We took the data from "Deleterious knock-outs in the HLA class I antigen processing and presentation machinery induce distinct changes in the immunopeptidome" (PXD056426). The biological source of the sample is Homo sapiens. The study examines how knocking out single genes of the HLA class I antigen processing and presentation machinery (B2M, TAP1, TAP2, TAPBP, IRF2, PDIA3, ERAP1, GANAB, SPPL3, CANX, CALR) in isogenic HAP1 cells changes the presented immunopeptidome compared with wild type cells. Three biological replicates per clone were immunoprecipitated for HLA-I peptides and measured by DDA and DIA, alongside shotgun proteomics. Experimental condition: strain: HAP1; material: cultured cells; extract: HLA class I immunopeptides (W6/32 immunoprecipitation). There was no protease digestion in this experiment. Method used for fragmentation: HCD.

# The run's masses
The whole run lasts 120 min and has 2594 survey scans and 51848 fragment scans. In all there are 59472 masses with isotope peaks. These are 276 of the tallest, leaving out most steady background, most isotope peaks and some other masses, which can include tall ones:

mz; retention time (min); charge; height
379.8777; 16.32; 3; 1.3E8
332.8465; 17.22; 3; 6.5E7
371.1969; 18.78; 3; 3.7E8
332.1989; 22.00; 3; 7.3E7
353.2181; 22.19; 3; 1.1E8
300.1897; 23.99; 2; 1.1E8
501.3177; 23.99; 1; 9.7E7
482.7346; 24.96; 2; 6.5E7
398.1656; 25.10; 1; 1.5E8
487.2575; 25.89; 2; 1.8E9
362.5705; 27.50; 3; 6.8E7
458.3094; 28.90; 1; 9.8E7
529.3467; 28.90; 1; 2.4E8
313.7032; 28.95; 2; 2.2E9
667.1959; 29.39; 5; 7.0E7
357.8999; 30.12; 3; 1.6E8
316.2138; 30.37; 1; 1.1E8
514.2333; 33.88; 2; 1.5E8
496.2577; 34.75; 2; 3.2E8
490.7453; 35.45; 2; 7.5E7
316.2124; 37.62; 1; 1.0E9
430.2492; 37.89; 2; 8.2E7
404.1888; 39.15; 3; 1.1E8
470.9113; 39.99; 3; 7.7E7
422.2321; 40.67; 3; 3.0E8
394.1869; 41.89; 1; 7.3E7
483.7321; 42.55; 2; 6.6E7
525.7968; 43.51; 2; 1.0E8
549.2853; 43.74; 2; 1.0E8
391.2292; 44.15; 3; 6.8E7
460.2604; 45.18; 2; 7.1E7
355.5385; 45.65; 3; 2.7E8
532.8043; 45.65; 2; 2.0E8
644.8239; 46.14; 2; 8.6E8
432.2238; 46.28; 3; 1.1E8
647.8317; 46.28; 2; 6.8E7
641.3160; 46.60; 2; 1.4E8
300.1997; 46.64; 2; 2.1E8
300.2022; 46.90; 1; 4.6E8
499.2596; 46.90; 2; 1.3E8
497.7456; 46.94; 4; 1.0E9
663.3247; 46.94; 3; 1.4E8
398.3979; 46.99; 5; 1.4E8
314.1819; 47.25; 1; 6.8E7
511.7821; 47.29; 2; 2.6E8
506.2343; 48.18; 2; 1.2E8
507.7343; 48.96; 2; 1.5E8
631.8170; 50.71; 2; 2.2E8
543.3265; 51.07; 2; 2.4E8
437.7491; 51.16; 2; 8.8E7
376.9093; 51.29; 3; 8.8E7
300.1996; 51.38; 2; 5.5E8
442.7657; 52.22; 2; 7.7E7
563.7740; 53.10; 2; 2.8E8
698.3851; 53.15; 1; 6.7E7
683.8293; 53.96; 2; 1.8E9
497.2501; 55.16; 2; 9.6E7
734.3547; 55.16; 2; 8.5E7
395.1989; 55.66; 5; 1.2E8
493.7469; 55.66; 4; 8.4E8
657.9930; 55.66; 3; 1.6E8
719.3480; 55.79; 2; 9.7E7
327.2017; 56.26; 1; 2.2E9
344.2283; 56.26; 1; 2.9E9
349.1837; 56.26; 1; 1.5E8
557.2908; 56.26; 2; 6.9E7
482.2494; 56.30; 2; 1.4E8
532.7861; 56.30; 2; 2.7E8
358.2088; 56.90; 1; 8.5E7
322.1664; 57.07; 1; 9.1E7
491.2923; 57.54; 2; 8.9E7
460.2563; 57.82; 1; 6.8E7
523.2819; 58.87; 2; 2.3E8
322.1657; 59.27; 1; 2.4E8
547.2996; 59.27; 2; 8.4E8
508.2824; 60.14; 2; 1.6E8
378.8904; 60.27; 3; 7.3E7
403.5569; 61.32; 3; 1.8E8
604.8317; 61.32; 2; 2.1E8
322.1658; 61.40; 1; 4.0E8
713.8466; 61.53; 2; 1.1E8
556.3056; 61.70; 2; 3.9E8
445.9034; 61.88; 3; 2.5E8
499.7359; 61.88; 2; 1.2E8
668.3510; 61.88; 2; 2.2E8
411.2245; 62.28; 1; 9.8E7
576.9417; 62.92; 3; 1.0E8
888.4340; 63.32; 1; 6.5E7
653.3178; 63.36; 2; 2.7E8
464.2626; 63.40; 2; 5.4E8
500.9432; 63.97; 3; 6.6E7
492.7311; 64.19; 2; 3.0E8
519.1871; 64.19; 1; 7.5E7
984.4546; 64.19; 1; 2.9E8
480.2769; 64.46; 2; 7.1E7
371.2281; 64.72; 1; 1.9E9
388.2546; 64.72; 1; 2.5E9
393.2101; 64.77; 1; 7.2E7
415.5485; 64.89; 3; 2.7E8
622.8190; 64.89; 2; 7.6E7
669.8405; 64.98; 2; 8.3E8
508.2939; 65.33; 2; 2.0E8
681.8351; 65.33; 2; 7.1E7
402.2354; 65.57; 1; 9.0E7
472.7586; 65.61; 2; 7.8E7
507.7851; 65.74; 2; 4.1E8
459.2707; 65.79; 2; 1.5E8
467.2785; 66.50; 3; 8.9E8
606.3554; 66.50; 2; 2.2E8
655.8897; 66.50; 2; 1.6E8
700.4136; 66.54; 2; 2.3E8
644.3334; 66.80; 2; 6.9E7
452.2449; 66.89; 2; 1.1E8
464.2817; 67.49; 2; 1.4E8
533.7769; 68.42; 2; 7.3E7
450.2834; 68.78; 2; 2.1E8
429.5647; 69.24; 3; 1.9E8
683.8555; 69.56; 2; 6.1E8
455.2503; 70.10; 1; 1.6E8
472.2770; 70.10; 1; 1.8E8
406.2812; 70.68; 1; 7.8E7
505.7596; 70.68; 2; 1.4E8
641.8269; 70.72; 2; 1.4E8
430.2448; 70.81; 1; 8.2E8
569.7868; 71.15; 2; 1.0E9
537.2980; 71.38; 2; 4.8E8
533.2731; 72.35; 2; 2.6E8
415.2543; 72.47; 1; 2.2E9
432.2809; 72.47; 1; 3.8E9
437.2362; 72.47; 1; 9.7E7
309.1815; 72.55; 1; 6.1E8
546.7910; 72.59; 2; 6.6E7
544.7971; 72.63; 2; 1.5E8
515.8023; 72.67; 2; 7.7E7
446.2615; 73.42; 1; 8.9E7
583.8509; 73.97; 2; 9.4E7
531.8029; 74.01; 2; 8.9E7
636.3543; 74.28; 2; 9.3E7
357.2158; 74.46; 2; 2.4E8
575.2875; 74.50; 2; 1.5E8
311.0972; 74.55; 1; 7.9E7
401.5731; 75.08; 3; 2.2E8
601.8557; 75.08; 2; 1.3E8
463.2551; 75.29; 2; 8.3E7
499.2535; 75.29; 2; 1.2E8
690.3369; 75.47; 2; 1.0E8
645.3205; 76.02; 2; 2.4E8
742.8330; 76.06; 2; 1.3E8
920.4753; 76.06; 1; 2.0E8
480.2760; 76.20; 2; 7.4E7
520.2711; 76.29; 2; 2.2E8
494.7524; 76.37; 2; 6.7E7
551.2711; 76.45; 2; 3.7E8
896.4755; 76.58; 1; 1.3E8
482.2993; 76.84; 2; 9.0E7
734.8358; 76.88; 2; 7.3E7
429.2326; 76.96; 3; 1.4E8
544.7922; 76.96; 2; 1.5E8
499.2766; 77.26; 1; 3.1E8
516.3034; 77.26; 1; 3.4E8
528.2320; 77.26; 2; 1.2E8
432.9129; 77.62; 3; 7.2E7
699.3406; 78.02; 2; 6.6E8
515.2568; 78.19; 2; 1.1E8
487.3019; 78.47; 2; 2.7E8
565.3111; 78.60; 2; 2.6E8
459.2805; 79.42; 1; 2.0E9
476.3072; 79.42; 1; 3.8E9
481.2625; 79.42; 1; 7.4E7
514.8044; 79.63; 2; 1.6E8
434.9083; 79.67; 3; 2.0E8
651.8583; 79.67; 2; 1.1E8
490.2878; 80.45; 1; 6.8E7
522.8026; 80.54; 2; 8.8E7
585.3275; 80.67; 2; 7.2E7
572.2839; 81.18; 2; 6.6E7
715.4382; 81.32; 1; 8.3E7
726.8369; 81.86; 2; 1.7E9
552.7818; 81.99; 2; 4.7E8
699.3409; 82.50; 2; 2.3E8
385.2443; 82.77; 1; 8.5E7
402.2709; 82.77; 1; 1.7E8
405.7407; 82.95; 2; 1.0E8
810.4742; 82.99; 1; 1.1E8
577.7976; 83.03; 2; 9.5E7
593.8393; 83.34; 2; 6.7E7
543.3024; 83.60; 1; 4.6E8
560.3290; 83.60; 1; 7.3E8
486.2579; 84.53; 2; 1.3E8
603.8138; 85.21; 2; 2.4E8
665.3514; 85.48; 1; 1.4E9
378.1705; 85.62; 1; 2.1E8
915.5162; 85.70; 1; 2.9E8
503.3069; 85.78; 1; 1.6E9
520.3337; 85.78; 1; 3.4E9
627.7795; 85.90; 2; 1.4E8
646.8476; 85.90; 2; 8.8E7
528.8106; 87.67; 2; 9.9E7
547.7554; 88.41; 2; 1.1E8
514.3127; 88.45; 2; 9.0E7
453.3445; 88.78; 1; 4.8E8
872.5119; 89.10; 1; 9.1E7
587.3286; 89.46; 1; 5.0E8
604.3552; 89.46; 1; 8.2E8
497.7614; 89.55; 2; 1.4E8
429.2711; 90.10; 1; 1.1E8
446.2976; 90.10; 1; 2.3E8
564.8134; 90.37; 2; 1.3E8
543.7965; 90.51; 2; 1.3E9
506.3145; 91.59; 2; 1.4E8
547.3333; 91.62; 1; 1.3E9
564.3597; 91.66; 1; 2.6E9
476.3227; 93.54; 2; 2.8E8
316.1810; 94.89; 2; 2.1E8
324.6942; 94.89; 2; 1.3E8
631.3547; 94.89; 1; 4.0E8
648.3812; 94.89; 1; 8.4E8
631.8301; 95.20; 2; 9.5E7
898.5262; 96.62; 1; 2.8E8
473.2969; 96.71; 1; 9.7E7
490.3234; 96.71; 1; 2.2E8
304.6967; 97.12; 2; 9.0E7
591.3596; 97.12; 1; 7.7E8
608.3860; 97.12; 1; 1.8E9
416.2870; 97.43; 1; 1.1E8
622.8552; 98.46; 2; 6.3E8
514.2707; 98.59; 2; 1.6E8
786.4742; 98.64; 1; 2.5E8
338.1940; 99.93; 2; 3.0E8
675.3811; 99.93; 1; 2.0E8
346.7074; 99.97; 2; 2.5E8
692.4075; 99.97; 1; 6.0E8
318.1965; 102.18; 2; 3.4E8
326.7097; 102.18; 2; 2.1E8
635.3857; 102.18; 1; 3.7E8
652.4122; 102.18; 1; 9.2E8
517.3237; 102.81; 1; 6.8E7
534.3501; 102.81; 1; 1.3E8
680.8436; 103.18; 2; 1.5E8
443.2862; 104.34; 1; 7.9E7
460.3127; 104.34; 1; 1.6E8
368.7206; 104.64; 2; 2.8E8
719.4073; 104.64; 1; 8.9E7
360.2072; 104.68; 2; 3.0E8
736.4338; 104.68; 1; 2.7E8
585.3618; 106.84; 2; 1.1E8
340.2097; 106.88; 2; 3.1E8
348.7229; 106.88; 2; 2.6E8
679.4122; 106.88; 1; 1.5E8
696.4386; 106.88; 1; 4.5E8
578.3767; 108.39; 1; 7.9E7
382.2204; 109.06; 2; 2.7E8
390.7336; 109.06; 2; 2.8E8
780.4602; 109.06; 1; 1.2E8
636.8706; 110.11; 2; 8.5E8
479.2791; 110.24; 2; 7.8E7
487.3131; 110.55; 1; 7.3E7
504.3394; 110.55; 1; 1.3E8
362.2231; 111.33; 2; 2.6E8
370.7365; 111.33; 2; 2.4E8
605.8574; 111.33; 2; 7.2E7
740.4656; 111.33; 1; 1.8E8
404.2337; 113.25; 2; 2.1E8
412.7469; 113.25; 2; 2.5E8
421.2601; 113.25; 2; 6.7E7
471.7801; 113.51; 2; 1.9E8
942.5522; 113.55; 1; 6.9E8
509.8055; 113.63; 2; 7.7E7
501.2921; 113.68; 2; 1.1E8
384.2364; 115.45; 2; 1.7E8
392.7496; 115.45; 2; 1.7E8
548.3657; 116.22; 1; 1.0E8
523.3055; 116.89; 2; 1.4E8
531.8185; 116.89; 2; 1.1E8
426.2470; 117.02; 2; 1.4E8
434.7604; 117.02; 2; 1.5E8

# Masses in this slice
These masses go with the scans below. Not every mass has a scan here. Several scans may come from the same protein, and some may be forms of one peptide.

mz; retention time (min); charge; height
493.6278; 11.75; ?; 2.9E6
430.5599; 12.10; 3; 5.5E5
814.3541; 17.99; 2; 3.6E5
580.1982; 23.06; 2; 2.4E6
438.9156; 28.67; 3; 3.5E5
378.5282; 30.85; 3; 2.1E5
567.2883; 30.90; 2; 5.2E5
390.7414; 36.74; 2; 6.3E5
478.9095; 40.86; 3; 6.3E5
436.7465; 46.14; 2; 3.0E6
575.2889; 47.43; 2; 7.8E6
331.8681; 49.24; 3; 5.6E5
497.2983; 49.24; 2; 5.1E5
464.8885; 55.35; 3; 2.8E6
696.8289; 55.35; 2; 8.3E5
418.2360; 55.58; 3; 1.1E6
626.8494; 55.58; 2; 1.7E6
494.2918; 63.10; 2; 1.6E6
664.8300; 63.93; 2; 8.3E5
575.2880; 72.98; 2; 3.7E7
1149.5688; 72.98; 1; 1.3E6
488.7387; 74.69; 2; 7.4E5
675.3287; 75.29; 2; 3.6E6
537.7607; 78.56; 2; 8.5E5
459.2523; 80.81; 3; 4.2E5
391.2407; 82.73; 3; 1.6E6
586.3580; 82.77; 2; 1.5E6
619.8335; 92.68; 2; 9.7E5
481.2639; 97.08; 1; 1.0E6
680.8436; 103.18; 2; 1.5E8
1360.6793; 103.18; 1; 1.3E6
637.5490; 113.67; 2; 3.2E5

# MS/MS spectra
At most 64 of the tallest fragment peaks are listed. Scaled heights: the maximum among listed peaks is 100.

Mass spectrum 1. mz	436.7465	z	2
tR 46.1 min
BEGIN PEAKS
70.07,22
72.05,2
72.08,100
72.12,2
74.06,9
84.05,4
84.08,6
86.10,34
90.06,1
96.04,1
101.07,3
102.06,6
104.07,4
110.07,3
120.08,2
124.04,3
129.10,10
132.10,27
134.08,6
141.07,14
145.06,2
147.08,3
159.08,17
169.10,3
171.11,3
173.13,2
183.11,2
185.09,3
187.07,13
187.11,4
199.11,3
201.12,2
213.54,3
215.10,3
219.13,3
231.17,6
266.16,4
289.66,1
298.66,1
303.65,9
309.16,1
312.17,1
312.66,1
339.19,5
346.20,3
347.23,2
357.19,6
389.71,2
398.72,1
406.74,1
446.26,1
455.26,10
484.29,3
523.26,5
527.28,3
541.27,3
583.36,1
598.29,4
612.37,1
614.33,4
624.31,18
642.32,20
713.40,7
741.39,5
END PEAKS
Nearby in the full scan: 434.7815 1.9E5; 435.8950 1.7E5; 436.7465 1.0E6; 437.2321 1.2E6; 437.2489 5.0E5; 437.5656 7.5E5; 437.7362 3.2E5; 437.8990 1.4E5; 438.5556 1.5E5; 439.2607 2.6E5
Likeliest peptide: unassigned

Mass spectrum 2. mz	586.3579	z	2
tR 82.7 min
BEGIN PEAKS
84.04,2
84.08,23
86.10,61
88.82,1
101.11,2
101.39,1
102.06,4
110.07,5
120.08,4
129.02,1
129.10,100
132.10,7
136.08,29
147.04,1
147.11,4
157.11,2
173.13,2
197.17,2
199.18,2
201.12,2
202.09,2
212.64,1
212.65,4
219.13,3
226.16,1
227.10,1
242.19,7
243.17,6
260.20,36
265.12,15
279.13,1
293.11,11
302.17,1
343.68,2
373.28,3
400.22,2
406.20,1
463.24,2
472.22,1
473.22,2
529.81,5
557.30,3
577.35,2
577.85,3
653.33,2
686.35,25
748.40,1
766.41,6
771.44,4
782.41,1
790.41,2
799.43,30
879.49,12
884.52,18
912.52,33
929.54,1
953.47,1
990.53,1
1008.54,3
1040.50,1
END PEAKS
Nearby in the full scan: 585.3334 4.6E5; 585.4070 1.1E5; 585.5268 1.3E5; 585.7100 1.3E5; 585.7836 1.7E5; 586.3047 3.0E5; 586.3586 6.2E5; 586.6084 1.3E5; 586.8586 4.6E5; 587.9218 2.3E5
Likeliest peptide: REASLELIKL
How sure: 99%
Ions assigned: [(84.04, "imm E-H2O"), (84.08, "imm K-NH3"), (86.10, "imm L/I"), (101.11, "imm K"), (102.06, "imm E"), (132.10, "y1"), (173.13, "int(SL-CO)"), (201.12, "int(SL)"), (242.19, "y2-H2O"), (243.17, "y2-NH3"), (260.20, "y2"), (343.68, "b6++"), (373.28, "y3"), (400.22, "b7++"), (557.30, "b5"), (577.35, "precursor-H2O++"), (577.85, "precursor-NH3++"), (686.35, "b6"), (771.44, "a7"), (782.41, "b7-NH3"), (799.43, "b7"), (884.52, "a8"), (912.52, "b8")]

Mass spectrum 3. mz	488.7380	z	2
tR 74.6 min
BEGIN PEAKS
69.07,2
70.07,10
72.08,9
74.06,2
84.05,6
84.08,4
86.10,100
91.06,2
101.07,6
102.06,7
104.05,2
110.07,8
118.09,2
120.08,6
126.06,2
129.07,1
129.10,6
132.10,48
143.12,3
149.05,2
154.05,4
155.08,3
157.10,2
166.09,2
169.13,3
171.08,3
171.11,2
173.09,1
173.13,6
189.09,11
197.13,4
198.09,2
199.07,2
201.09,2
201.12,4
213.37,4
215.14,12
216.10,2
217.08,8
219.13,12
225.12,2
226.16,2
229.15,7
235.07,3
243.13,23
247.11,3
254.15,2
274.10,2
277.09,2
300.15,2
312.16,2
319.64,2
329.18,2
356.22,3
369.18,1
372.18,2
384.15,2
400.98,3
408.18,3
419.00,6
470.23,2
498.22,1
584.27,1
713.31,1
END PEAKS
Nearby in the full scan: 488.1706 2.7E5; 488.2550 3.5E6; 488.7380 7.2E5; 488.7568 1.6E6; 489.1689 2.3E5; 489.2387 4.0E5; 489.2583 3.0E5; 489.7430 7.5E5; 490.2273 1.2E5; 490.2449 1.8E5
Likeliest peptide: SEGPVVM[Oxidation]EL
How sure: 80%
Alternative assignments: something else, 20%
Ions assigned: [(70.07, "imm P"), (72.08, "imm V"), (84.05, "imm E-H2O"), (86.10, "imm L/I"), (102.06, "imm E"), (104.05, "imm M"), (132.10, "y1"), (155.08, "int(GP)"), (169.13, "int(PV-CO)"), (189.09, "a2"), (197.13, "int(PV)"), (199.07, "b2-H2O"), (217.08, "b2"), (243.13, "y2-H2O"), (247.11, "int(VM[Oxidation])"), (254.15, "int(GPV)"), (274.10, "b3"), (277.09, "int(M[Oxidation]E)"), (408.18, "y3"), (470.23, "b5")]

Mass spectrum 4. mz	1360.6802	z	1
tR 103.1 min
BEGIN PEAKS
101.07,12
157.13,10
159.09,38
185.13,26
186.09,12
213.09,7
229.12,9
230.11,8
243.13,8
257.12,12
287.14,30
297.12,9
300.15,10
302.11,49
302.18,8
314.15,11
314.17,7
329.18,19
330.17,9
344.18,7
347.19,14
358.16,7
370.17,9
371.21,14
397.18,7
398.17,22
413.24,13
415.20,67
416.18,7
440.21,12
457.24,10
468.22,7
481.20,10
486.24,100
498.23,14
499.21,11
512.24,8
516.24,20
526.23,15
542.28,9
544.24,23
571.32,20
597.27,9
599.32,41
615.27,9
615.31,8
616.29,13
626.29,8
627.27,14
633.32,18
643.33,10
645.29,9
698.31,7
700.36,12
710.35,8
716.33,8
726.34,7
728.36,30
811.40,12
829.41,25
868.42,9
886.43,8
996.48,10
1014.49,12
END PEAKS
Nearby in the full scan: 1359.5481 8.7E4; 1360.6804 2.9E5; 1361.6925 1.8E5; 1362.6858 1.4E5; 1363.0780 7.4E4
Likeliest peptide: ALWDIETGQQTV
How sure: 99%
Ions assigned: [(101.07, "imm Q"), (157.13, "a2"), (159.09, "imm W"), (185.13, "b2"), (287.14, "int(TGQ)"), (314.15, "int(GQQ)"), (329.18, "y3-H2O"), (344.18, "int(IET)"), (347.19, "y3"), (358.16, "int(DIE)"), (371.21, "b3"), (415.20, "int(LWD)"), (416.18, "int(ETGQ)"), (457.24, "y4-H2O"), (486.24, "b4"), (544.24, "int(WDIE)"), (571.32, "a5"), (599.32, "b5"), (615.31, "y6-H2O"), (616.29, "y6-NH3"), (633.32, "y6"), (700.36, "a6"), (710.35, "b6-H2O"), (728.36, "b6"), (811.40, "b7-H2O"), (829.41, "b7"), (868.42, "b8-H2O"), (886.43, "b8"), (996.48, "b9-H2O"), (1014.49, "b9")]

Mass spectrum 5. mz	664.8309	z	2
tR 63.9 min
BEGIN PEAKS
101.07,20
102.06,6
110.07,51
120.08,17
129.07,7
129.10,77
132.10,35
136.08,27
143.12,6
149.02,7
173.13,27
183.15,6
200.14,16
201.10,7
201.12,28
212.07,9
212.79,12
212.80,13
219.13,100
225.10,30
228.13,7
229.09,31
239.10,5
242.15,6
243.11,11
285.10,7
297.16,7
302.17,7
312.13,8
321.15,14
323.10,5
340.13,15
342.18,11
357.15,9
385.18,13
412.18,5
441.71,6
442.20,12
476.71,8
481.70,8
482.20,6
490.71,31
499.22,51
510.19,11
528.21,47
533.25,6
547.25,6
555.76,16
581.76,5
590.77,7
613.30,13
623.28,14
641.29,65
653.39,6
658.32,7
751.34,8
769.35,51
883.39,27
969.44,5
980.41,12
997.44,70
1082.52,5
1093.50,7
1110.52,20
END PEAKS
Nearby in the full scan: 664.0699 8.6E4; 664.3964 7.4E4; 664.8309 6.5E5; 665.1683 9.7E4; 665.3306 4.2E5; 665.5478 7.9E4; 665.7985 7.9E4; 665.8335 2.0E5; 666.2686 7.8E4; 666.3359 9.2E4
Likeliest peptide: HSSSEIQNNISL
How sure: 99%
Ions assigned: [(101.07, "imm Q"), (102.06, "imm E"), (110.07, "imm H"), (132.10, "y1"), (200.14, "int(NI-CO)"), (201.10, "int(NN-CO)"), (201.12, "y2-H2O"), (219.13, "y2"), (225.10, "b2"), (228.13, "int(NI)"), (229.09, "int(NN)"), (242.15, "int(IQ)"), (243.11, "int(QN)"), (312.13, "b3"), (321.15, "b6++"), (342.18, "int(NNI)"), (357.15, "int(QNN)"), (385.18, "b7++"), (442.20, "b8++"), (490.71, "b9-NH3++"), (499.22, "b9++"), (510.19, "b5-H2O"), (528.21, "b5"), (547.25, "b10-NH3++"), (555.76, "b10++"), (590.77, "b11-NH3++"), (613.30, "a6"), (623.28, "b6-H2O"), (641.29, "b6"), (751.34, "b7-H2O"), (769.35, "b7"), (883.39, "b8"), (969.44, "a9"), (980.41, "b9-NH3"), (997.44, "b9"), (1082.52, "a10"), (1093.50, "b10-NH3"), (1110.52, "b10")]

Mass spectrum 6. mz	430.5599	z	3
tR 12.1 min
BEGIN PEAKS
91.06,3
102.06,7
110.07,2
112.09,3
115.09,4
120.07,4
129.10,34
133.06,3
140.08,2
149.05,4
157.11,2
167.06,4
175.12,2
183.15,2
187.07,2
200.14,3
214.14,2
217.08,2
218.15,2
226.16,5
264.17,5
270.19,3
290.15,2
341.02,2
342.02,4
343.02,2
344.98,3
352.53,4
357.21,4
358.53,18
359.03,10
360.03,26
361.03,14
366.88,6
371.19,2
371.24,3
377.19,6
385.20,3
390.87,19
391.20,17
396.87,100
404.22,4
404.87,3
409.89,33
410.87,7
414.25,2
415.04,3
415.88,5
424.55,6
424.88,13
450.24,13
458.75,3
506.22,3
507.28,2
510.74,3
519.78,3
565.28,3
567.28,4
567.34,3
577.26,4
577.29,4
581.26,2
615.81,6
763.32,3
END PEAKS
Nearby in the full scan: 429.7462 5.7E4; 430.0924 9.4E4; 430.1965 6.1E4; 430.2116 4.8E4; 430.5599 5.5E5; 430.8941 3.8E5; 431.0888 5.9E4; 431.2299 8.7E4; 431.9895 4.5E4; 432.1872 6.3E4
Likeliest peptide: RLTRGEADRDT
How sure: 99%
Ions assigned: [(102.06, "y1-H2O"), (112.09, "imm R-NH3"), (120.07, "y1"), (217.08, "y2-H2O"), (264.17, "b4++"), (270.19, "b2"), (357.21, "b6++"), (371.24, "b3"), (424.55, "precursor-H2O+++"), (424.88, "precursor-NH3+++"), (450.24, "b8++"), (506.22, "y4"), (510.74, "y9++"), (519.78, "b9-NH3++"), (567.28, "y10++"), (567.34, "b5-NH3"), (577.26, "y5"), (577.29, "b10-NH3++"), (763.32, "y7")]

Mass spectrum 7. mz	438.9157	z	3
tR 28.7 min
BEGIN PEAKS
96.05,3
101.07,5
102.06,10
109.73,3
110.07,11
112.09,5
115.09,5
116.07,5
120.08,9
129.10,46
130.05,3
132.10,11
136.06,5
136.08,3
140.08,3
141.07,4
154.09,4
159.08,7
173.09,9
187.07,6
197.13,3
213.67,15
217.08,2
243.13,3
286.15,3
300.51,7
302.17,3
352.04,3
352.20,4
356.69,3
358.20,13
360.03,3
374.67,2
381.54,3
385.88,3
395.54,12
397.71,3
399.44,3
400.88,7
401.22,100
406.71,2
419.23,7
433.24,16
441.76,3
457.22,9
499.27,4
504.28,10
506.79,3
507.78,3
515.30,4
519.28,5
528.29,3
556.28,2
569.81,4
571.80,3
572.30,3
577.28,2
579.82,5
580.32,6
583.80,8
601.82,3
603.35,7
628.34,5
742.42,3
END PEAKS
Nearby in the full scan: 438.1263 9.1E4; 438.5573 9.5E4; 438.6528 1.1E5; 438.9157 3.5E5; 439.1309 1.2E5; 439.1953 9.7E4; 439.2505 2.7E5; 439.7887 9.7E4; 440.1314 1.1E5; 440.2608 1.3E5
Likeliest peptide: REGNVRVSREL
How sure: 99%
Ions assigned: [(102.06, "imm E"), (112.09, "imm R-NH3"), (132.10, "y1"), (243.13, "y2-H2O"), (286.15, "b2"), (302.17, "y5++"), (356.69, "b6++"), (433.24, "precursor-NH3+++"), (457.22, "b4"), (504.28, "y4"), (506.79, "y9-NH3++"), (515.30, "y9++"), (519.28, "b9-NH3++"), (528.29, "a5"), (556.28, "b5"), (579.82, "y10++"), (580.32, "y10++ isotope"), (583.80, "b10-NH3++"), (603.35, "y5")]

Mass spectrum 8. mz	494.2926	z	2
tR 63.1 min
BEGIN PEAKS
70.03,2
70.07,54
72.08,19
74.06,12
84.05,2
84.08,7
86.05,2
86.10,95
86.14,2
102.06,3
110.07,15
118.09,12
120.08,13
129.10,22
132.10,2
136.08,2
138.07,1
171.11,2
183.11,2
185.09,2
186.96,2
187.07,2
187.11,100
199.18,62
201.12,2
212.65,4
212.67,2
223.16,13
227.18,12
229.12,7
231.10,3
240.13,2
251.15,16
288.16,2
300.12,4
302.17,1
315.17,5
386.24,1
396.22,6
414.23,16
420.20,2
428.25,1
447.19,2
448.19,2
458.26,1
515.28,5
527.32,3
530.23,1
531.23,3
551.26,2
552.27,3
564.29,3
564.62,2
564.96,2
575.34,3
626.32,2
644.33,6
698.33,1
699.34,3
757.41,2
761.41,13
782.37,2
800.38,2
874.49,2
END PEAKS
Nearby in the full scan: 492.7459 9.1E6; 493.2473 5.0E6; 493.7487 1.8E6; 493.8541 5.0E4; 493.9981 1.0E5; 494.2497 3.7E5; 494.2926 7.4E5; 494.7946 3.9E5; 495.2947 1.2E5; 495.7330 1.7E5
Likeliest peptide: LLGEKVTEV
How sure: 95%
Ions assigned: [(72.08, "imm V"), (74.06, "imm T"), (84.05, "imm E-H2O"), (84.08, "imm K-NH3"), (86.10, "imm L/I"), (102.06, "imm E"), (118.09, "y1"), (199.18, "a2"), (227.18, "b2"), (229.12, "y2-H2O"), (315.17, "int(GEK)"), (414.23, "int(GEKV)"), (428.25, "int(LGEK)"), (458.26, "int(EKVT)"), (575.34, "y5"), (761.41, "y7"), (874.49, "y8")]

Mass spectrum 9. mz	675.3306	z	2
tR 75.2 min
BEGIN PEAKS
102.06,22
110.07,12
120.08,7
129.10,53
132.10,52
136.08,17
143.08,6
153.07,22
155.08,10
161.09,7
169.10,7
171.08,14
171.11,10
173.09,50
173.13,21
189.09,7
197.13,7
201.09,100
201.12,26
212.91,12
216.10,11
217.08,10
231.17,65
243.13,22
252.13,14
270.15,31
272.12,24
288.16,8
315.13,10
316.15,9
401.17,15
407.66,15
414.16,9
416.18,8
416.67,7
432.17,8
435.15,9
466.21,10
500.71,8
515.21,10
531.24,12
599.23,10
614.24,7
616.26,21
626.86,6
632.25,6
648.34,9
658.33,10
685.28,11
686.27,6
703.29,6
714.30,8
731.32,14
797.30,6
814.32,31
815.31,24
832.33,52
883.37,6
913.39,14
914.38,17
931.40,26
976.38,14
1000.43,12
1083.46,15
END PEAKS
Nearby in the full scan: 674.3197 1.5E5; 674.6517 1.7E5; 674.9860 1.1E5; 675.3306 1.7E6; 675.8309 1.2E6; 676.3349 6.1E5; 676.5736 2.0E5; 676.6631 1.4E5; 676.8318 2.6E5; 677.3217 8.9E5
Likeliest peptide: AEAENTSEVSTVL
How sure: 99%
Ions assigned: [(102.06, "imm E"), (132.10, "y1"), (161.09, "int(TS-CO)"), (171.08, "int(TS-H2O)"), (173.09, "a2"), (173.13, "int(TV-CO)"), (189.09, "int(TS)"), (201.09, "b2"), (201.12, "int(TV)"), (216.10, "int(NT)"), (217.08, "int(SE)"), (231.17, "y2"), (270.15, "int(VST-H2O)"), (272.12, "b3"), (288.16, "int(VST)"), (315.13, "int(AEN)"), (316.15, "int(SEV)"), (401.17, "b4"), (416.18, "int(AENT)"), (432.17, "int(ENTS)"), (515.21, "b5"), (599.23, "b6-NH3"), (616.26, "b6"), (685.28, "b7-H2O"), (686.27, "b7-NH3"), (703.29, "b7"), (814.32, "b8-H2O"), (815.31, "b8-NH3"), (832.33, "b8"), (913.39, "b9-H2O"), (914.38, "b9-NH3"), (931.40, "b9"), (1000.43, "b10-H2O")]

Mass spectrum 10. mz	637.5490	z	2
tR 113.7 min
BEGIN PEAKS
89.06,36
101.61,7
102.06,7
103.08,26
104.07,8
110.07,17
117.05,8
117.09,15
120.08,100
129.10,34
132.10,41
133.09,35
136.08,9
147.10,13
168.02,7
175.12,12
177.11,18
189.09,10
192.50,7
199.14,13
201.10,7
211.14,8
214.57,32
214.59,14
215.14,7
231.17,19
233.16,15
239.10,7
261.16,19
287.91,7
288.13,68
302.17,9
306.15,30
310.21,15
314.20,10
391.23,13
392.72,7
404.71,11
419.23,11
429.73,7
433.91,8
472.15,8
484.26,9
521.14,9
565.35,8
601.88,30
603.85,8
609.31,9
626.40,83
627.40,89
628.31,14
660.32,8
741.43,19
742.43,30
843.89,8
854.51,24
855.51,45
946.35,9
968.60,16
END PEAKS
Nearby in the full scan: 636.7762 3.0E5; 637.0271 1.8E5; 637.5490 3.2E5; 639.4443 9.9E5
Likeliest peptide: no peptide assigned

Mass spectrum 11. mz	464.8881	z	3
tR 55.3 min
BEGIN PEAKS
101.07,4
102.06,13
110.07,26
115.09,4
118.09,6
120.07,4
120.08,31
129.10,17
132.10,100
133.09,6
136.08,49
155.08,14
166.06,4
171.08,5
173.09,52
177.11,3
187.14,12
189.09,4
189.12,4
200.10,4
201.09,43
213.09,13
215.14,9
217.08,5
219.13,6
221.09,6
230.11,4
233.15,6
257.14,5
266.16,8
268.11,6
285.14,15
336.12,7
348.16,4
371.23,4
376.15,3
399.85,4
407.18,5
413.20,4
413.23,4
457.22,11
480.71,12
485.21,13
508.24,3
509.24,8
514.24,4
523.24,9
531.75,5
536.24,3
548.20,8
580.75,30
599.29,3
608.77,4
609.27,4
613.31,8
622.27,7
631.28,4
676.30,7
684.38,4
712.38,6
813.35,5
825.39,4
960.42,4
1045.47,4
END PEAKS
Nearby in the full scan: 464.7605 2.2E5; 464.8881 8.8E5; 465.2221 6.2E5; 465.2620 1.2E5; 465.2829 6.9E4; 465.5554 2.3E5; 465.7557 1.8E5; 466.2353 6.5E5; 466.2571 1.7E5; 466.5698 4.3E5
Likeliest peptide: AEFHKPDYGDTI
How sure: 60%
Alternative assignments: AEFHKPDYGDTL, 40%
The I/L forms fit the peaks equally well.
Ions assigned for the first candidate: [(102.06, "imm E"), (110.07, "imm H"), (120.08, "imm F"), (132.10, "y1"), (136.08, "imm Y"), (173.09, "a2"), (189.09, "int(DT-CO)"), (201.09, "b2"), (213.09, "int(PD)"), (215.14, "y2-H2O"), (217.08, "int(DT)"), (221.09, "int(YG)"), (233.15, "y2"), (257.14, "int(FH-CO)"), (266.16, "int(HK)"), (285.14, "int(FH)"), (336.12, "int(DYG)"), (348.16, "b3"), (376.15, "int(PDY)"), (413.20, "b7++"), (413.23, "int(FHK)"), (457.22, "a4"), (485.21, "b4"), (514.24, "b9-H2O++"), (523.24, "b9++"), (548.20, "int(PDYGD)"), (580.75, "b10++"), (613.31, "b5"), (622.27, "b11-H2O++"), (631.28, "b11++"), (825.39, "b7"), (1045.47, "b9")]

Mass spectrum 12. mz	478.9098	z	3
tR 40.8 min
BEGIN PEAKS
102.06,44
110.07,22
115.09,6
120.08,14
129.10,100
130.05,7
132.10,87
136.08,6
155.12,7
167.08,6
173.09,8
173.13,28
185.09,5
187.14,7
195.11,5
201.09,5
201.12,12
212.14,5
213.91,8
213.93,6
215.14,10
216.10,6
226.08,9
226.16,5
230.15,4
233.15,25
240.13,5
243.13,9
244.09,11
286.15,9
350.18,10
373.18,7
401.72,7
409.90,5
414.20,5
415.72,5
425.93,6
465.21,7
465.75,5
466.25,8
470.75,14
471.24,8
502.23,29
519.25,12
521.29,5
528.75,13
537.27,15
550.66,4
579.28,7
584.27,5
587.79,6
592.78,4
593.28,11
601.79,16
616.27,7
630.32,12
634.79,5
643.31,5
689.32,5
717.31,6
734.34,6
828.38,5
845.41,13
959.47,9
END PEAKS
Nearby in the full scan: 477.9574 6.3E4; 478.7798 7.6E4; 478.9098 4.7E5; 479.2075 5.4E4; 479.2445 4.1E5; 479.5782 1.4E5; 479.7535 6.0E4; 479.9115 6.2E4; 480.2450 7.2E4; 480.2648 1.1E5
Likeliest peptide: RESEKSLENETL
How sure: 99%
Ions assigned: [(102.06, "imm E"), (132.10, "y1"), (215.14, "y2-H2O"), (233.15, "y2"), (286.15, "b2"), (350.18, "b6-H2O++"), (373.18, "b3"), (415.72, "b7++"), (471.24, "b8-H2O++"), (502.23, "b4"), (528.75, "b9-NH3++"), (537.27, "b9++"), (592.78, "b10-H2O++"), (593.28, "b10-NH3++"), (601.79, "b10++"), (630.32, "b5"), (643.31, "b11-H2O++"), (959.47, "b8")]

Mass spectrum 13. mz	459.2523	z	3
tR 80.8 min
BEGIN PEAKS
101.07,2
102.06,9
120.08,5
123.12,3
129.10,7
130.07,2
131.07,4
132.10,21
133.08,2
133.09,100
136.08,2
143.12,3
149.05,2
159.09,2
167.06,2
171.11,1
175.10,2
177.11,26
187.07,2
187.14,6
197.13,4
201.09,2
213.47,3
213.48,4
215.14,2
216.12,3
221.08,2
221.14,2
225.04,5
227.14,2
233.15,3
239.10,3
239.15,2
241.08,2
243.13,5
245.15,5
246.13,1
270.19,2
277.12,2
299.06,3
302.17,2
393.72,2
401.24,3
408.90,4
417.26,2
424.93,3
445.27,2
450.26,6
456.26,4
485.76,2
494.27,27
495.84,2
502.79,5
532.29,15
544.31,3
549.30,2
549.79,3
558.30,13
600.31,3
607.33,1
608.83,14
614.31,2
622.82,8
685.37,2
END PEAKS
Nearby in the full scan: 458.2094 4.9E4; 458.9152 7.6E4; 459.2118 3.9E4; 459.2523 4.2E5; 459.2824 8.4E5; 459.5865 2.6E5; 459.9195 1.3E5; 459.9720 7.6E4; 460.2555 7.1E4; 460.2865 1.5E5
Likeliest peptide: RLFDLRADQEL
How sure: 99%
Ions assigned: [(101.07, "imm Q"), (102.06, "imm E"), (120.08, "imm F"), (132.10, "y1"), (243.13, "y2-H2O"), (270.19, "b2"), (401.24, "b6++"), (417.26, "b3"), (456.26, "int(DLRA)"), (485.76, "b8-NH3++"), (494.27, "b8++"), (532.29, "b4"), (549.30, "b9-H2O++"), (549.79, "b9-NH3++"), (558.30, "b9++"), (614.31, "b10-NH3++"), (622.82, "b10++")]

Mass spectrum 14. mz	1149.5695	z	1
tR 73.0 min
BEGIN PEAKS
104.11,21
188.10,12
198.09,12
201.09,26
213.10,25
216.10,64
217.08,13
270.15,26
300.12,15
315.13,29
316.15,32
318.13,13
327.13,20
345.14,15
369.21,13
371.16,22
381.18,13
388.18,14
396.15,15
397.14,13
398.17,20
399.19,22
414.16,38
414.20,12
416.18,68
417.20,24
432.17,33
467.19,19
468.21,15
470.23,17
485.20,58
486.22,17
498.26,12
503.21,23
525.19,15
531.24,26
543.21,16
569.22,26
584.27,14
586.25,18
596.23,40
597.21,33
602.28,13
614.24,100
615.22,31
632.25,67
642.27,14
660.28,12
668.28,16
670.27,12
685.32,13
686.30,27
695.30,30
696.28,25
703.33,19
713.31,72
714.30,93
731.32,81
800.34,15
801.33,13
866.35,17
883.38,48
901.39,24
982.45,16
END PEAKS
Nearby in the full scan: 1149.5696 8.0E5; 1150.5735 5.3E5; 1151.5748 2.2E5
Compared with scan 9, this peptide measures about 200.08 Da lighter. Shared peaks include scan 9's b2. Shifted by that mass: that scan's b5 to 315.13 (b3 here), b6 to 416.18 (b4 here), b7 to 503.21 (b5 here), b8 to 632.25 (b6 here), b9 to 731.32 (b7 here).
Likeliest peptide: AENTSEVSTVL
How sure: 99%
Ions assigned: [(188.10, "int(NT-CO)"), (198.09, "int(NT-H2O)"), (201.09, "b2"), (216.10, "int(NT)"), (217.08, "int(SE)"), (300.12, "int(TSE-H2O)"), (315.13, "b3"), (316.15, "int(SEV)"), (318.13, "int(TSE)"), (327.13, "int(ENT-H2O)"), (345.14, "int(ENT)"), (388.18, "a4"), (416.18, "b4"), (417.20, "int(TSEV)"), (432.17, "int(ENTS)"), (485.20, "b5-H2O"), (503.21, "b5"), (614.24, "b6-H2O"), (615.22, "b6-NH3"), (632.25, "b6"), (703.33, "a7"), (713.31, "b7-H2O"), (714.30, "b7-NH3"), (731.32, "b7"), (800.34, "b8-H2O"), (801.33, "b8-NH3"), (901.39, "b9-H2O")]

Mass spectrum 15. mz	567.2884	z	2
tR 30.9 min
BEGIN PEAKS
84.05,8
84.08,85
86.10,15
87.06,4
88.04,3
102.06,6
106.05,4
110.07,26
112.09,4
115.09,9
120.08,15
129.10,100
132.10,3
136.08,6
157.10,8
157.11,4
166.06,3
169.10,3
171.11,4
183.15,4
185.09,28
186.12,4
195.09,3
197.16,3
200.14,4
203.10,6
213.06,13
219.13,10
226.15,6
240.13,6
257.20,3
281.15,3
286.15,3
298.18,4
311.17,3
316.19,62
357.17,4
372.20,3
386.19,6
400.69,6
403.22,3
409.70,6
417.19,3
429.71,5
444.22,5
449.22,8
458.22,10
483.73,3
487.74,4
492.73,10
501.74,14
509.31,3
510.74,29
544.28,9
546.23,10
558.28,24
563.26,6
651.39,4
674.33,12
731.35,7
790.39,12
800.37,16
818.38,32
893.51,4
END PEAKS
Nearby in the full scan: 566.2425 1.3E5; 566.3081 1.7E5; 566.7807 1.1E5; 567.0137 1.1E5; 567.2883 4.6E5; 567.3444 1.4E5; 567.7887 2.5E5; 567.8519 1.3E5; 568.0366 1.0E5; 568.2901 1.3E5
Likeliest peptide: REMEKGSPSL
How sure: 99%
Ions assigned: [(84.05, "imm E-H2O"), (84.08, "imm K-NH3"), (86.10, "imm L/I"), (102.06, "imm E"), (112.09, "imm R-NH3"), (132.10, "y1"), (219.13, "y2"), (286.15, "b2"), (298.18, "y3-H2O"), (316.19, "y3"), (357.17, "b6-H2O++"), (400.69, "b7-H2O++"), (403.22, "y4"), (409.70, "b7++"), (417.19, "b3"), (449.22, "b8-H2O++"), (458.22, "b8++"), (492.73, "b9-H2O++"), (501.74, "b9++"), (546.23, "b4"), (558.28, "precursor-H2O++"), (674.33, "b5"), (731.35, "b6"), (790.39, "a7"), (800.37, "b7-H2O"), (818.38, "b7")]

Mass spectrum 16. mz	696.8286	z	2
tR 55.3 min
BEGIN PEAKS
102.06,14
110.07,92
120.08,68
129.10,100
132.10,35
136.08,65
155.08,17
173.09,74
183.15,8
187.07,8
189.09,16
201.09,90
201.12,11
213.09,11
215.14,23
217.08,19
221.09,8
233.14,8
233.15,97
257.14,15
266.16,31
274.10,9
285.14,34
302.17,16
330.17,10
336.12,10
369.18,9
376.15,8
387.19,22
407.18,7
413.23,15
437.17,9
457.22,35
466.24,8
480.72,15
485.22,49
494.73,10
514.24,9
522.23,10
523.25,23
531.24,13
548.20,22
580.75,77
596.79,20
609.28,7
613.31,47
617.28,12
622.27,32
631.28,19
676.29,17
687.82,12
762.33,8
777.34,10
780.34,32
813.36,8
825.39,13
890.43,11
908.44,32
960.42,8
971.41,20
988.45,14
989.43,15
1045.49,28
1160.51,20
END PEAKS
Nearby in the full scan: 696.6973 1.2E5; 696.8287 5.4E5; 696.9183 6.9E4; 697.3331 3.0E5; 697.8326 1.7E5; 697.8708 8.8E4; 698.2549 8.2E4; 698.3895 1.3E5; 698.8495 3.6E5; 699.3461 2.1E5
Likeliest peptide: AEFHKPDYGDTI
How sure: 60%
Alternative assignments: AEFHKPDYGDTL, 40%
The I/L forms fit the peaks equally well.
Ions assigned for the first candidate: [(102.06, "imm E"), (110.07, "imm H"), (120.08, "imm F"), (132.10, "y1"), (136.08, "imm Y"), (173.09, "a2"), (189.09, "int(DT-CO)"), (201.09, "b2"), (213.09, "int(PD)"), (215.14, "y2-H2O"), (217.08, "int(DT)"), (221.09, "int(YG)"), (233.15, "y2"), (257.14, "int(FH-CO)"), (266.16, "int(HK)"), (274.10, "int(GDT)"), (285.14, "int(FH)"), (330.17, "y3-H2O"), (336.12, "int(DYG)"), (376.15, "int(PDY)"), (387.19, "y4-H2O"), (413.23, "int(FHK)"), (437.17, "int(YGDT)"), (457.22, "a4"), (485.22, "b4"), (494.73, "b8++"), (523.25, "b9++"), (548.20, "int(PDYGD)"), (580.75, "b10++"), (596.79, "y10++"), (613.31, "b5"), (622.27, "b11-H2O++"), (631.28, "b11++"), (687.82, "precursor-H2O++"), (762.33, "y7-H2O"), (780.34, "y7"), (825.39, "b7"), (890.43, "y8-H2O"), (908.44, "y8"), (988.45, "b8"), (1045.49, "b9"), (1160.51, "b10")]

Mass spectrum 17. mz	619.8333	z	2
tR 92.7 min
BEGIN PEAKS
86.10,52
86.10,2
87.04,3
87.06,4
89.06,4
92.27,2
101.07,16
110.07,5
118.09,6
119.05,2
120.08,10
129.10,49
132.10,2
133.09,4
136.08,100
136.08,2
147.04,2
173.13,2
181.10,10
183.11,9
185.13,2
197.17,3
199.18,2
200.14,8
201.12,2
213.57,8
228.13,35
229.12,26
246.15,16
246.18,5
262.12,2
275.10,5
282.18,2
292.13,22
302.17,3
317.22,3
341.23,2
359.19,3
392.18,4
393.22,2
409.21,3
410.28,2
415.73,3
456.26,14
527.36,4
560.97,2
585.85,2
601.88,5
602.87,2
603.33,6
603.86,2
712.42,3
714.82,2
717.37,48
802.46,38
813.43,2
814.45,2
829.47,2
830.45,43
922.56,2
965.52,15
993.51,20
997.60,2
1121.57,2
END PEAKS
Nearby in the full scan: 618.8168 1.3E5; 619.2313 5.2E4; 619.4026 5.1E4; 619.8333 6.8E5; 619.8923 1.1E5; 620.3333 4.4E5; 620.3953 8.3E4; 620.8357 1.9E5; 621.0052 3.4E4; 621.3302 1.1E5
Likeliest peptide: RLADFNIYQV
How sure: 99%
Ions assigned: [(86.10, "imm L/I"), (87.06, "imm N"), (101.07, "imm Q"), (118.09, "y1"), (120.08, "imm F"), (136.08, "imm Y"), (185.13, "int(LA)"), (228.13, "y2-H2O"), (229.12, "y2-NH3"), (246.15, "y2"), (262.12, "int(FN)"), (292.13, "int(YQ)"), (302.17, "b5++"), (341.23, "b3"), (359.19, "b6++"), (392.18, "y3-NH3"), (409.21, "y3"), (415.73, "b7++"), (456.26, "b4"), (603.33, "b5"), (717.37, "b6"), (802.46, "a7"), (813.43, "b7-NH3"), (830.45, "b7"), (965.52, "a8"), (993.51, "b8"), (1121.57, "b9")]
Probably mixed in: KLLDELPIAKV [z=2] - y2 246.18, y3 317.22, y5 527.36, b6 712.42, b8 922.56, y9 997.60

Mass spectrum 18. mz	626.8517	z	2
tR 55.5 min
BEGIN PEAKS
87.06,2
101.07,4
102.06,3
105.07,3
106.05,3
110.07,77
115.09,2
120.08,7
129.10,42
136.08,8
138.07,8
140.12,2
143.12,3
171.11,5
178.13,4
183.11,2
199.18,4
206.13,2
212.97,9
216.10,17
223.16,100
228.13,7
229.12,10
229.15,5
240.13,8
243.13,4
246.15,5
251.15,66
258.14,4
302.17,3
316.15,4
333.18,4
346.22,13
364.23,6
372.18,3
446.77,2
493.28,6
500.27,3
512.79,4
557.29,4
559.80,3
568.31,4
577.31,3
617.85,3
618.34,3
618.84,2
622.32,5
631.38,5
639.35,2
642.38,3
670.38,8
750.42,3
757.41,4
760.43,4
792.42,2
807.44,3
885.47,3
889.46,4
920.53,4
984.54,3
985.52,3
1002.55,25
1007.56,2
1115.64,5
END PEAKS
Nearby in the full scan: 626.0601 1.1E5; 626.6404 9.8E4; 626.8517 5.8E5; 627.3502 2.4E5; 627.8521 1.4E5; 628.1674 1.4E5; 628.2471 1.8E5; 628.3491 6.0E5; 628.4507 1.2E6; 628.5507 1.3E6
Likeliest peptide: HILEEKGLSQV
How sure: 99%
Ions assigned: [(101.07, "imm Q"), (102.06, "imm E"), (110.07, "imm H"), (143.12, "int(GL-CO)"), (171.11, "int(GL)"), (216.10, "int(SQ)"), (223.16, "a2"), (228.13, "y2-H2O"), (229.12, "y2-NH3"), (240.13, "int(EK-H2O)"), (243.13, "int(LE)"), (246.15, "y2"), (251.15, "b2"), (258.14, "int(EK)"), (316.15, "y3-NH3"), (333.18, "y3"), (346.22, "b3-H2O"), (364.23, "b3"), (372.18, "int(LEE)"), (493.28, "b4"), (500.27, "int(LEEK)"), (559.80, "b10-NH3++"), (568.31, "b10++"), (617.85, "precursor-H2O++"), (618.34, "precursor-NH3++"), (622.32, "b5"), (631.38, "y6"), (750.42, "b6"), (760.43, "y7"), (807.44, "b7"), (889.46, "y8"), (920.53, "b8"), (984.54, "y9-H2O"), (985.52, "y9-NH3"), (1002.55, "y9"), (1007.56, "b9"), (1115.64, "y10")]

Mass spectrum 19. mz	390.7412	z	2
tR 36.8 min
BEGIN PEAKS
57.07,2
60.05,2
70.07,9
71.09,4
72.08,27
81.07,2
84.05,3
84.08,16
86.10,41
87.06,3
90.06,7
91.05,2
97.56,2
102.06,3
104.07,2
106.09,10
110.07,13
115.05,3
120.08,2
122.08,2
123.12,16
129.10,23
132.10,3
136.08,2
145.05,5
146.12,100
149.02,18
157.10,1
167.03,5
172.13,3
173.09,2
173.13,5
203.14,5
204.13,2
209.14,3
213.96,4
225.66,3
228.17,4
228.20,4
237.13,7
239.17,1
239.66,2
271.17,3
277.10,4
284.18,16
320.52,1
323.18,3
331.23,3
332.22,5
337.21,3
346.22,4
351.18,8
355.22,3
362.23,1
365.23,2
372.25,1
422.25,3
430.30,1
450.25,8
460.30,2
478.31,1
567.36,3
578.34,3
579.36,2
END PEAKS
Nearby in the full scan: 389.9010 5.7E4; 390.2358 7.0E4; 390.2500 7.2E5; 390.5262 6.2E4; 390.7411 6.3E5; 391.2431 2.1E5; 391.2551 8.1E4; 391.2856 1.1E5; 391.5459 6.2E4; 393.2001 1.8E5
Likeliest peptide: GGVHVKLA
How sure: 98%
Ions assigned: [(72.08, "imm V"), (84.08, "imm K-NH3"), (86.10, "imm L/I"), (87.06, "a2"), (90.06, "y1"), (110.07, "imm H"), (115.05, "b2"), (203.14, "y2"), (284.18, "y5++"), (323.18, "a4"), (331.23, "y3"), (337.21, "b7-H2O++"), (346.22, "b7++"), (351.18, "b4"), (362.23, "y7++"), (365.23, "int(HVK)"), (422.25, "a5"), (430.30, "y4"), (450.25, "b5"), (478.31, "int(HVKL)"), (567.36, "y5"), (578.34, "b6")]

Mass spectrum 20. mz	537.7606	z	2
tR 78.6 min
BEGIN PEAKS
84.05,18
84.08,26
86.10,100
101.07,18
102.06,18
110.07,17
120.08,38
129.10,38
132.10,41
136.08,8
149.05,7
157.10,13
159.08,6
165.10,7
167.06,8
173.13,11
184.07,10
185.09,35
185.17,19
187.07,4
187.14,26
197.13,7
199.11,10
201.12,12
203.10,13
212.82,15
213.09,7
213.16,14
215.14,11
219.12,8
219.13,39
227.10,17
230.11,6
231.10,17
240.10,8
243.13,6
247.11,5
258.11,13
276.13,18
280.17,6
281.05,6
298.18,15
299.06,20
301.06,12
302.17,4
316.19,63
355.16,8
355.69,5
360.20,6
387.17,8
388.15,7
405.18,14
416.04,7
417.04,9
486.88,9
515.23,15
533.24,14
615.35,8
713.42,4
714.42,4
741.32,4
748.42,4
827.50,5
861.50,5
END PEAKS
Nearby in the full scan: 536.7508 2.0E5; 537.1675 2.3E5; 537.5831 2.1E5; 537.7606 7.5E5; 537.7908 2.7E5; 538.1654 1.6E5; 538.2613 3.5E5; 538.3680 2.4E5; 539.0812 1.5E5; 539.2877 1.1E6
Likeliest peptide: QEFQPEPSL
How sure: 99%
Ions assigned: [(84.05, "imm E-H2O"), (86.10, "imm L/I"), (101.07, "a1"), (102.06, "imm E"), (120.08, "imm F"), (132.10, "y1"), (157.10, "int(PS-CO)"), (185.09, "int(PS)"), (199.11, "int(PE-CO)"), (201.12, "y2-H2O"), (219.13, "y2"), (227.10, "int(PE)"), (230.11, "a2"), (240.10, "b2-H2O"), (258.11, "b2"), (276.13, "int(FQ)"), (298.18, "y3-H2O"), (316.19, "y3"), (355.16, "int(QPE)"), (387.17, "b3-H2O"), (388.15, "b3-NH3"), (405.18, "b3"), (515.23, "b4-H2O"), (533.24, "b4"), (741.32, "b6-H2O")]

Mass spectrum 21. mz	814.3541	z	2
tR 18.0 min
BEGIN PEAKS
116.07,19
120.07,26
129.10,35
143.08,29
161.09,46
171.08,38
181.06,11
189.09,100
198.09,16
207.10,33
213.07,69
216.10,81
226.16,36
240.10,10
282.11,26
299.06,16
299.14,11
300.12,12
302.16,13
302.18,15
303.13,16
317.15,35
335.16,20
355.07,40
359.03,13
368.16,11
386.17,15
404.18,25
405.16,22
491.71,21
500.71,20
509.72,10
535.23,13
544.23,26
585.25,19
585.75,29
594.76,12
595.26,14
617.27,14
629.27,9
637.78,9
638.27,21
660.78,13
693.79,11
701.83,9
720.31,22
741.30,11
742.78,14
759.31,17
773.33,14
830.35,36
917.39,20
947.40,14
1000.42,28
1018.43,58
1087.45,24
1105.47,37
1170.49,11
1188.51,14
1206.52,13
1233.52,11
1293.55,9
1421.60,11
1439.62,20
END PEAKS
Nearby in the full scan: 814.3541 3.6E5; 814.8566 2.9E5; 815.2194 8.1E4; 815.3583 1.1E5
Likeliest peptide: STPKEDDSSASTSQST
How sure: 99%
Ions assigned: [(120.07, "y1"), (161.09, "a2"), (171.08, "b2-H2O"), (189.09, "b2"), (198.09, "int(SQ-H2O)"), (207.10, "y2"), (216.10, "int(SQ)"), (226.16, "int(PK)"), (303.13, "int(SQS)"), (317.15, "y3-H2O"), (335.16, "y3"), (404.18, "y4-H2O"), (405.16, "y4-NH3"), (500.71, "b10-H2O++"), (509.72, "b10++"), (544.23, "b11-H2O++"), (585.25, "int(PKEDD)"), (594.76, "b12-H2O++"), (595.26, "b12-H2O++ isotope"), (638.27, "b13-H2O++"), (720.31, "y14++"), (773.33, "b7"), (947.40, "b9"), (1000.42, "b10-H2O"), (1018.43, "b10"), (1087.45, "b11-H2O"), (1105.47, "b11"), (1188.51, "b12-H2O"), (1206.52, "b12"), (1293.55, "b13"), (1421.60, "b14"), (1439.62, "y14")]

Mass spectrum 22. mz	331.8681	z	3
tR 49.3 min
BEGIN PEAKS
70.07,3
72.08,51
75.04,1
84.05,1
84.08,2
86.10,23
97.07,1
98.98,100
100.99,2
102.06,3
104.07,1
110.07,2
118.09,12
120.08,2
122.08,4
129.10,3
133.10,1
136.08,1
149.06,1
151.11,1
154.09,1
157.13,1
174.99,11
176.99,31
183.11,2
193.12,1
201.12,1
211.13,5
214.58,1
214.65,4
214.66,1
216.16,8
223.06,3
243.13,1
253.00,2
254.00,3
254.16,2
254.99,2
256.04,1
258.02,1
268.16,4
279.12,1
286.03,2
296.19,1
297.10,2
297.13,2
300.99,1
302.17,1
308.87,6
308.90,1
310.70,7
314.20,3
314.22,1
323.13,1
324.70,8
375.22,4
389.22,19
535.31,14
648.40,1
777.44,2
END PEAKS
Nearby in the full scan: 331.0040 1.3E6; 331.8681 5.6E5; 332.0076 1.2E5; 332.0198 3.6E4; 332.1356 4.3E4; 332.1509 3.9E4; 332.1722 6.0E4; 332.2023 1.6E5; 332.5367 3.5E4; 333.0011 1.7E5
Likeliest peptide: ALRGHLEVV
How sure: 98%
Ions assigned: [(72.08, "imm V"), (84.05, "imm E-H2O"), (86.10, "imm L/I"), (102.06, "imm E"), (110.07, "imm H"), (118.09, "y1"), (157.13, "a2"), (268.16, "b5++"), (324.70, "b6++"), (389.22, "b7++"), (535.31, "b5"), (648.40, "b6"), (777.44, "b7")]

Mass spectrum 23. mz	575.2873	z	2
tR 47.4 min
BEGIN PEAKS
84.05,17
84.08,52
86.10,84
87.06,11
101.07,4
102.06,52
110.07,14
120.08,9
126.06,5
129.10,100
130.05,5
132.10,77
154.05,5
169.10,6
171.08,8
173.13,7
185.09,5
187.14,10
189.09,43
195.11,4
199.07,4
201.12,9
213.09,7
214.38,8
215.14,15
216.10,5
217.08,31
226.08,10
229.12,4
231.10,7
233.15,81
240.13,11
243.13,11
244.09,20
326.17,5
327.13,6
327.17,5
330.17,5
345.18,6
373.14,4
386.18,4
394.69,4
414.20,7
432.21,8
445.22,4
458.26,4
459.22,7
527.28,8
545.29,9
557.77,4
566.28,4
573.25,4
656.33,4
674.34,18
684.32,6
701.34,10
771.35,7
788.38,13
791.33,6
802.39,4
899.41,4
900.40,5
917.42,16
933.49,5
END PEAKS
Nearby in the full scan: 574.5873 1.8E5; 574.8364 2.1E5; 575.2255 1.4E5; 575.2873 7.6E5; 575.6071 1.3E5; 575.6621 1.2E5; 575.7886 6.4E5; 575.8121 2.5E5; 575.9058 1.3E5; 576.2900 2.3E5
Compared with scan 12, this peptide measures about 285.15 Da lighter. The peaks in common include scan 12's y1 and y2. Shifted by that mass, divided by the ion's charge: that scan's b4 to 217.08 (b2 here), b5 to 345.18 (b3 here), b8 to 674.34 (b6 here), b9++ to 394.69 (b7++ here), b10++ to 459.22 (b8++ here).
Likeliest peptide: SEKSLENETL
How sure: 99%
Ions assigned: [(84.05, "imm E-H2O"), (84.08, "imm K-NH3"), (86.10, "imm L/I"), (87.06, "imm N"), (102.06, "imm E"), (132.10, "y1"), (173.13, "int(SL-CO)"), (189.09, "a2"), (199.07, "b2-H2O"), (201.12, "int(SL)"), (213.09, "int(ET-H2O)"), (215.14, "y2-H2O"), (216.10, "int(EN-CO)"), (217.08, "b2"), (226.08, "int(EN-H2O)"), (231.10, "int(ET)"), (233.15, "y2"), (243.13, "int(LE)"), (244.09, "int(EN)"), (327.17, "b3-H2O"), (330.17, "int(SLE)"), (345.18, "b3"), (373.14, "int(ENE)"), (386.18, "b7-NH3++"), (394.69, "b7++"), (414.20, "b4-H2O"), (432.21, "b4"), (458.26, "int(EKSL)"), (459.22, "b8++"), (527.28, "b5-H2O"), (545.29, "b5"), (566.28, "precursor-H2O++"), (656.33, "b6-H2O"), (674.34, "b6"), (771.35, "b7-NH3"), (788.38, "b7"), (899.41, "b8-H2O"), (900.40, "b8-NH3"), (917.42, "b8"), (933.49, "y8")]

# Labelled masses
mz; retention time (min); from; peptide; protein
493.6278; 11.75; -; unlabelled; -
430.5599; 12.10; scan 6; RLTRGEADRDT; RPS10
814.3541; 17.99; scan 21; STPKEDDSSASTSQST; EIF4B
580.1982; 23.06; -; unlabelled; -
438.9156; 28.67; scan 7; REGNVRVSREL; GNB2 (or a close relative)
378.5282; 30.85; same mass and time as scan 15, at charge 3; REMEKGSPSL; TBC1D14
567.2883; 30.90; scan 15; REMEKGSPSL; TBC1D14
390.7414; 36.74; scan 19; GGVHVKLA; CKM
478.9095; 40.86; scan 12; RESEKSLENETL; EIF4B
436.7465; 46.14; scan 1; unlabelled; -
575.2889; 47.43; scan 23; SEKSLENETL; EIF4B
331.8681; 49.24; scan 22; ALRGHLEVV; TANC2
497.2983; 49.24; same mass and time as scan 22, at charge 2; ALRGHLEVV; TANC2
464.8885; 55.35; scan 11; AEFHKPDYGDTI (I or L uncertain); TANC2 (or a close relative)
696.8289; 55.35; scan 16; AEFHKPDYGDTI (I or L uncertain); TANC2 (or a close relative)
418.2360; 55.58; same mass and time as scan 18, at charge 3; HILEEKGLSQV; LRCH3
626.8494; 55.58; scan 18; HILEEKGLSQV; LRCH3
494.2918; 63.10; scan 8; LLGEKVTEV; TANC2
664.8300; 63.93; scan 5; HSSSEIQNNISL; TANC2
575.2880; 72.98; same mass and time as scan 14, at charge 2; AENTSEVSTVL; PKN1
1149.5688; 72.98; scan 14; AENTSEVSTVL; PKN1
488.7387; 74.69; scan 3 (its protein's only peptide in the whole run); SEGPVVM[Oxidation]EL (uncertain); ZFYVE9, if the peptide is right (rests on one peptide)
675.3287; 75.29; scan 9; AEAENTSEVSTVL; PKN1
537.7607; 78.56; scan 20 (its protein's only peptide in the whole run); QEFQPEPSL; LRCH1 (rests on one peptide)
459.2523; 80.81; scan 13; RLFDLRADQEL; GNB2 (or a close relative)
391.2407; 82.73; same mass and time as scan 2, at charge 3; REASLELIKL; TBC1D14 (or a close relative)
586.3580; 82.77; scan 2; REASLELIKL; TBC1D14 (or a close relative)
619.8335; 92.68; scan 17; RLADFNIYQV; BLTP3B
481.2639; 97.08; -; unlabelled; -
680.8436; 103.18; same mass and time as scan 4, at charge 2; ALWDIETGQQTV; GNB2
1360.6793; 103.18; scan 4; ALWDIETGQQTV; GNB2
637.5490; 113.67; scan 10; unlabelled; -

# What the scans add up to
- Scans 2 and 15: 2 peptides of TBC1 domain family member 14 (TBC1D14, Q9P2M4). These scans cover residues 459-468 and 682-691 of its 693 residues. 1 of the peptides could also come from a close relative.
- Scans 4, 7 and 13: 3 peptides of Guanine nucleotide-binding protein G(I)/G(S)/G(T) subunit beta-2 (GNB2, P62879). These scans cover residues 129-139, 167-178 and 251-261 of its 340 residues. 2 of the peptides could also come from a close relative.
- Scans 5, 8, 11, 16 and 22: 4 peptides of Protein TANC2 (TANC2, Q9HCD6). These scans cover residues 97-105, 547-558, 619-630 and 959-967 of its 1990 residues. 1 of the peptides could also come from a close relative.
- Scans 9 and 14: 2 peptides of Serine/threonine-protein kinase N1 (PKN1, Q16512). These scans cover residues 383-395 of its 942 residues.
- Scans 12, 21 and 23: 3 peptides of Eukaryotic translation initiation factor 4B (EIF4B, P23588). These scans cover residues 340-355 and 440-451 of its 611 residues.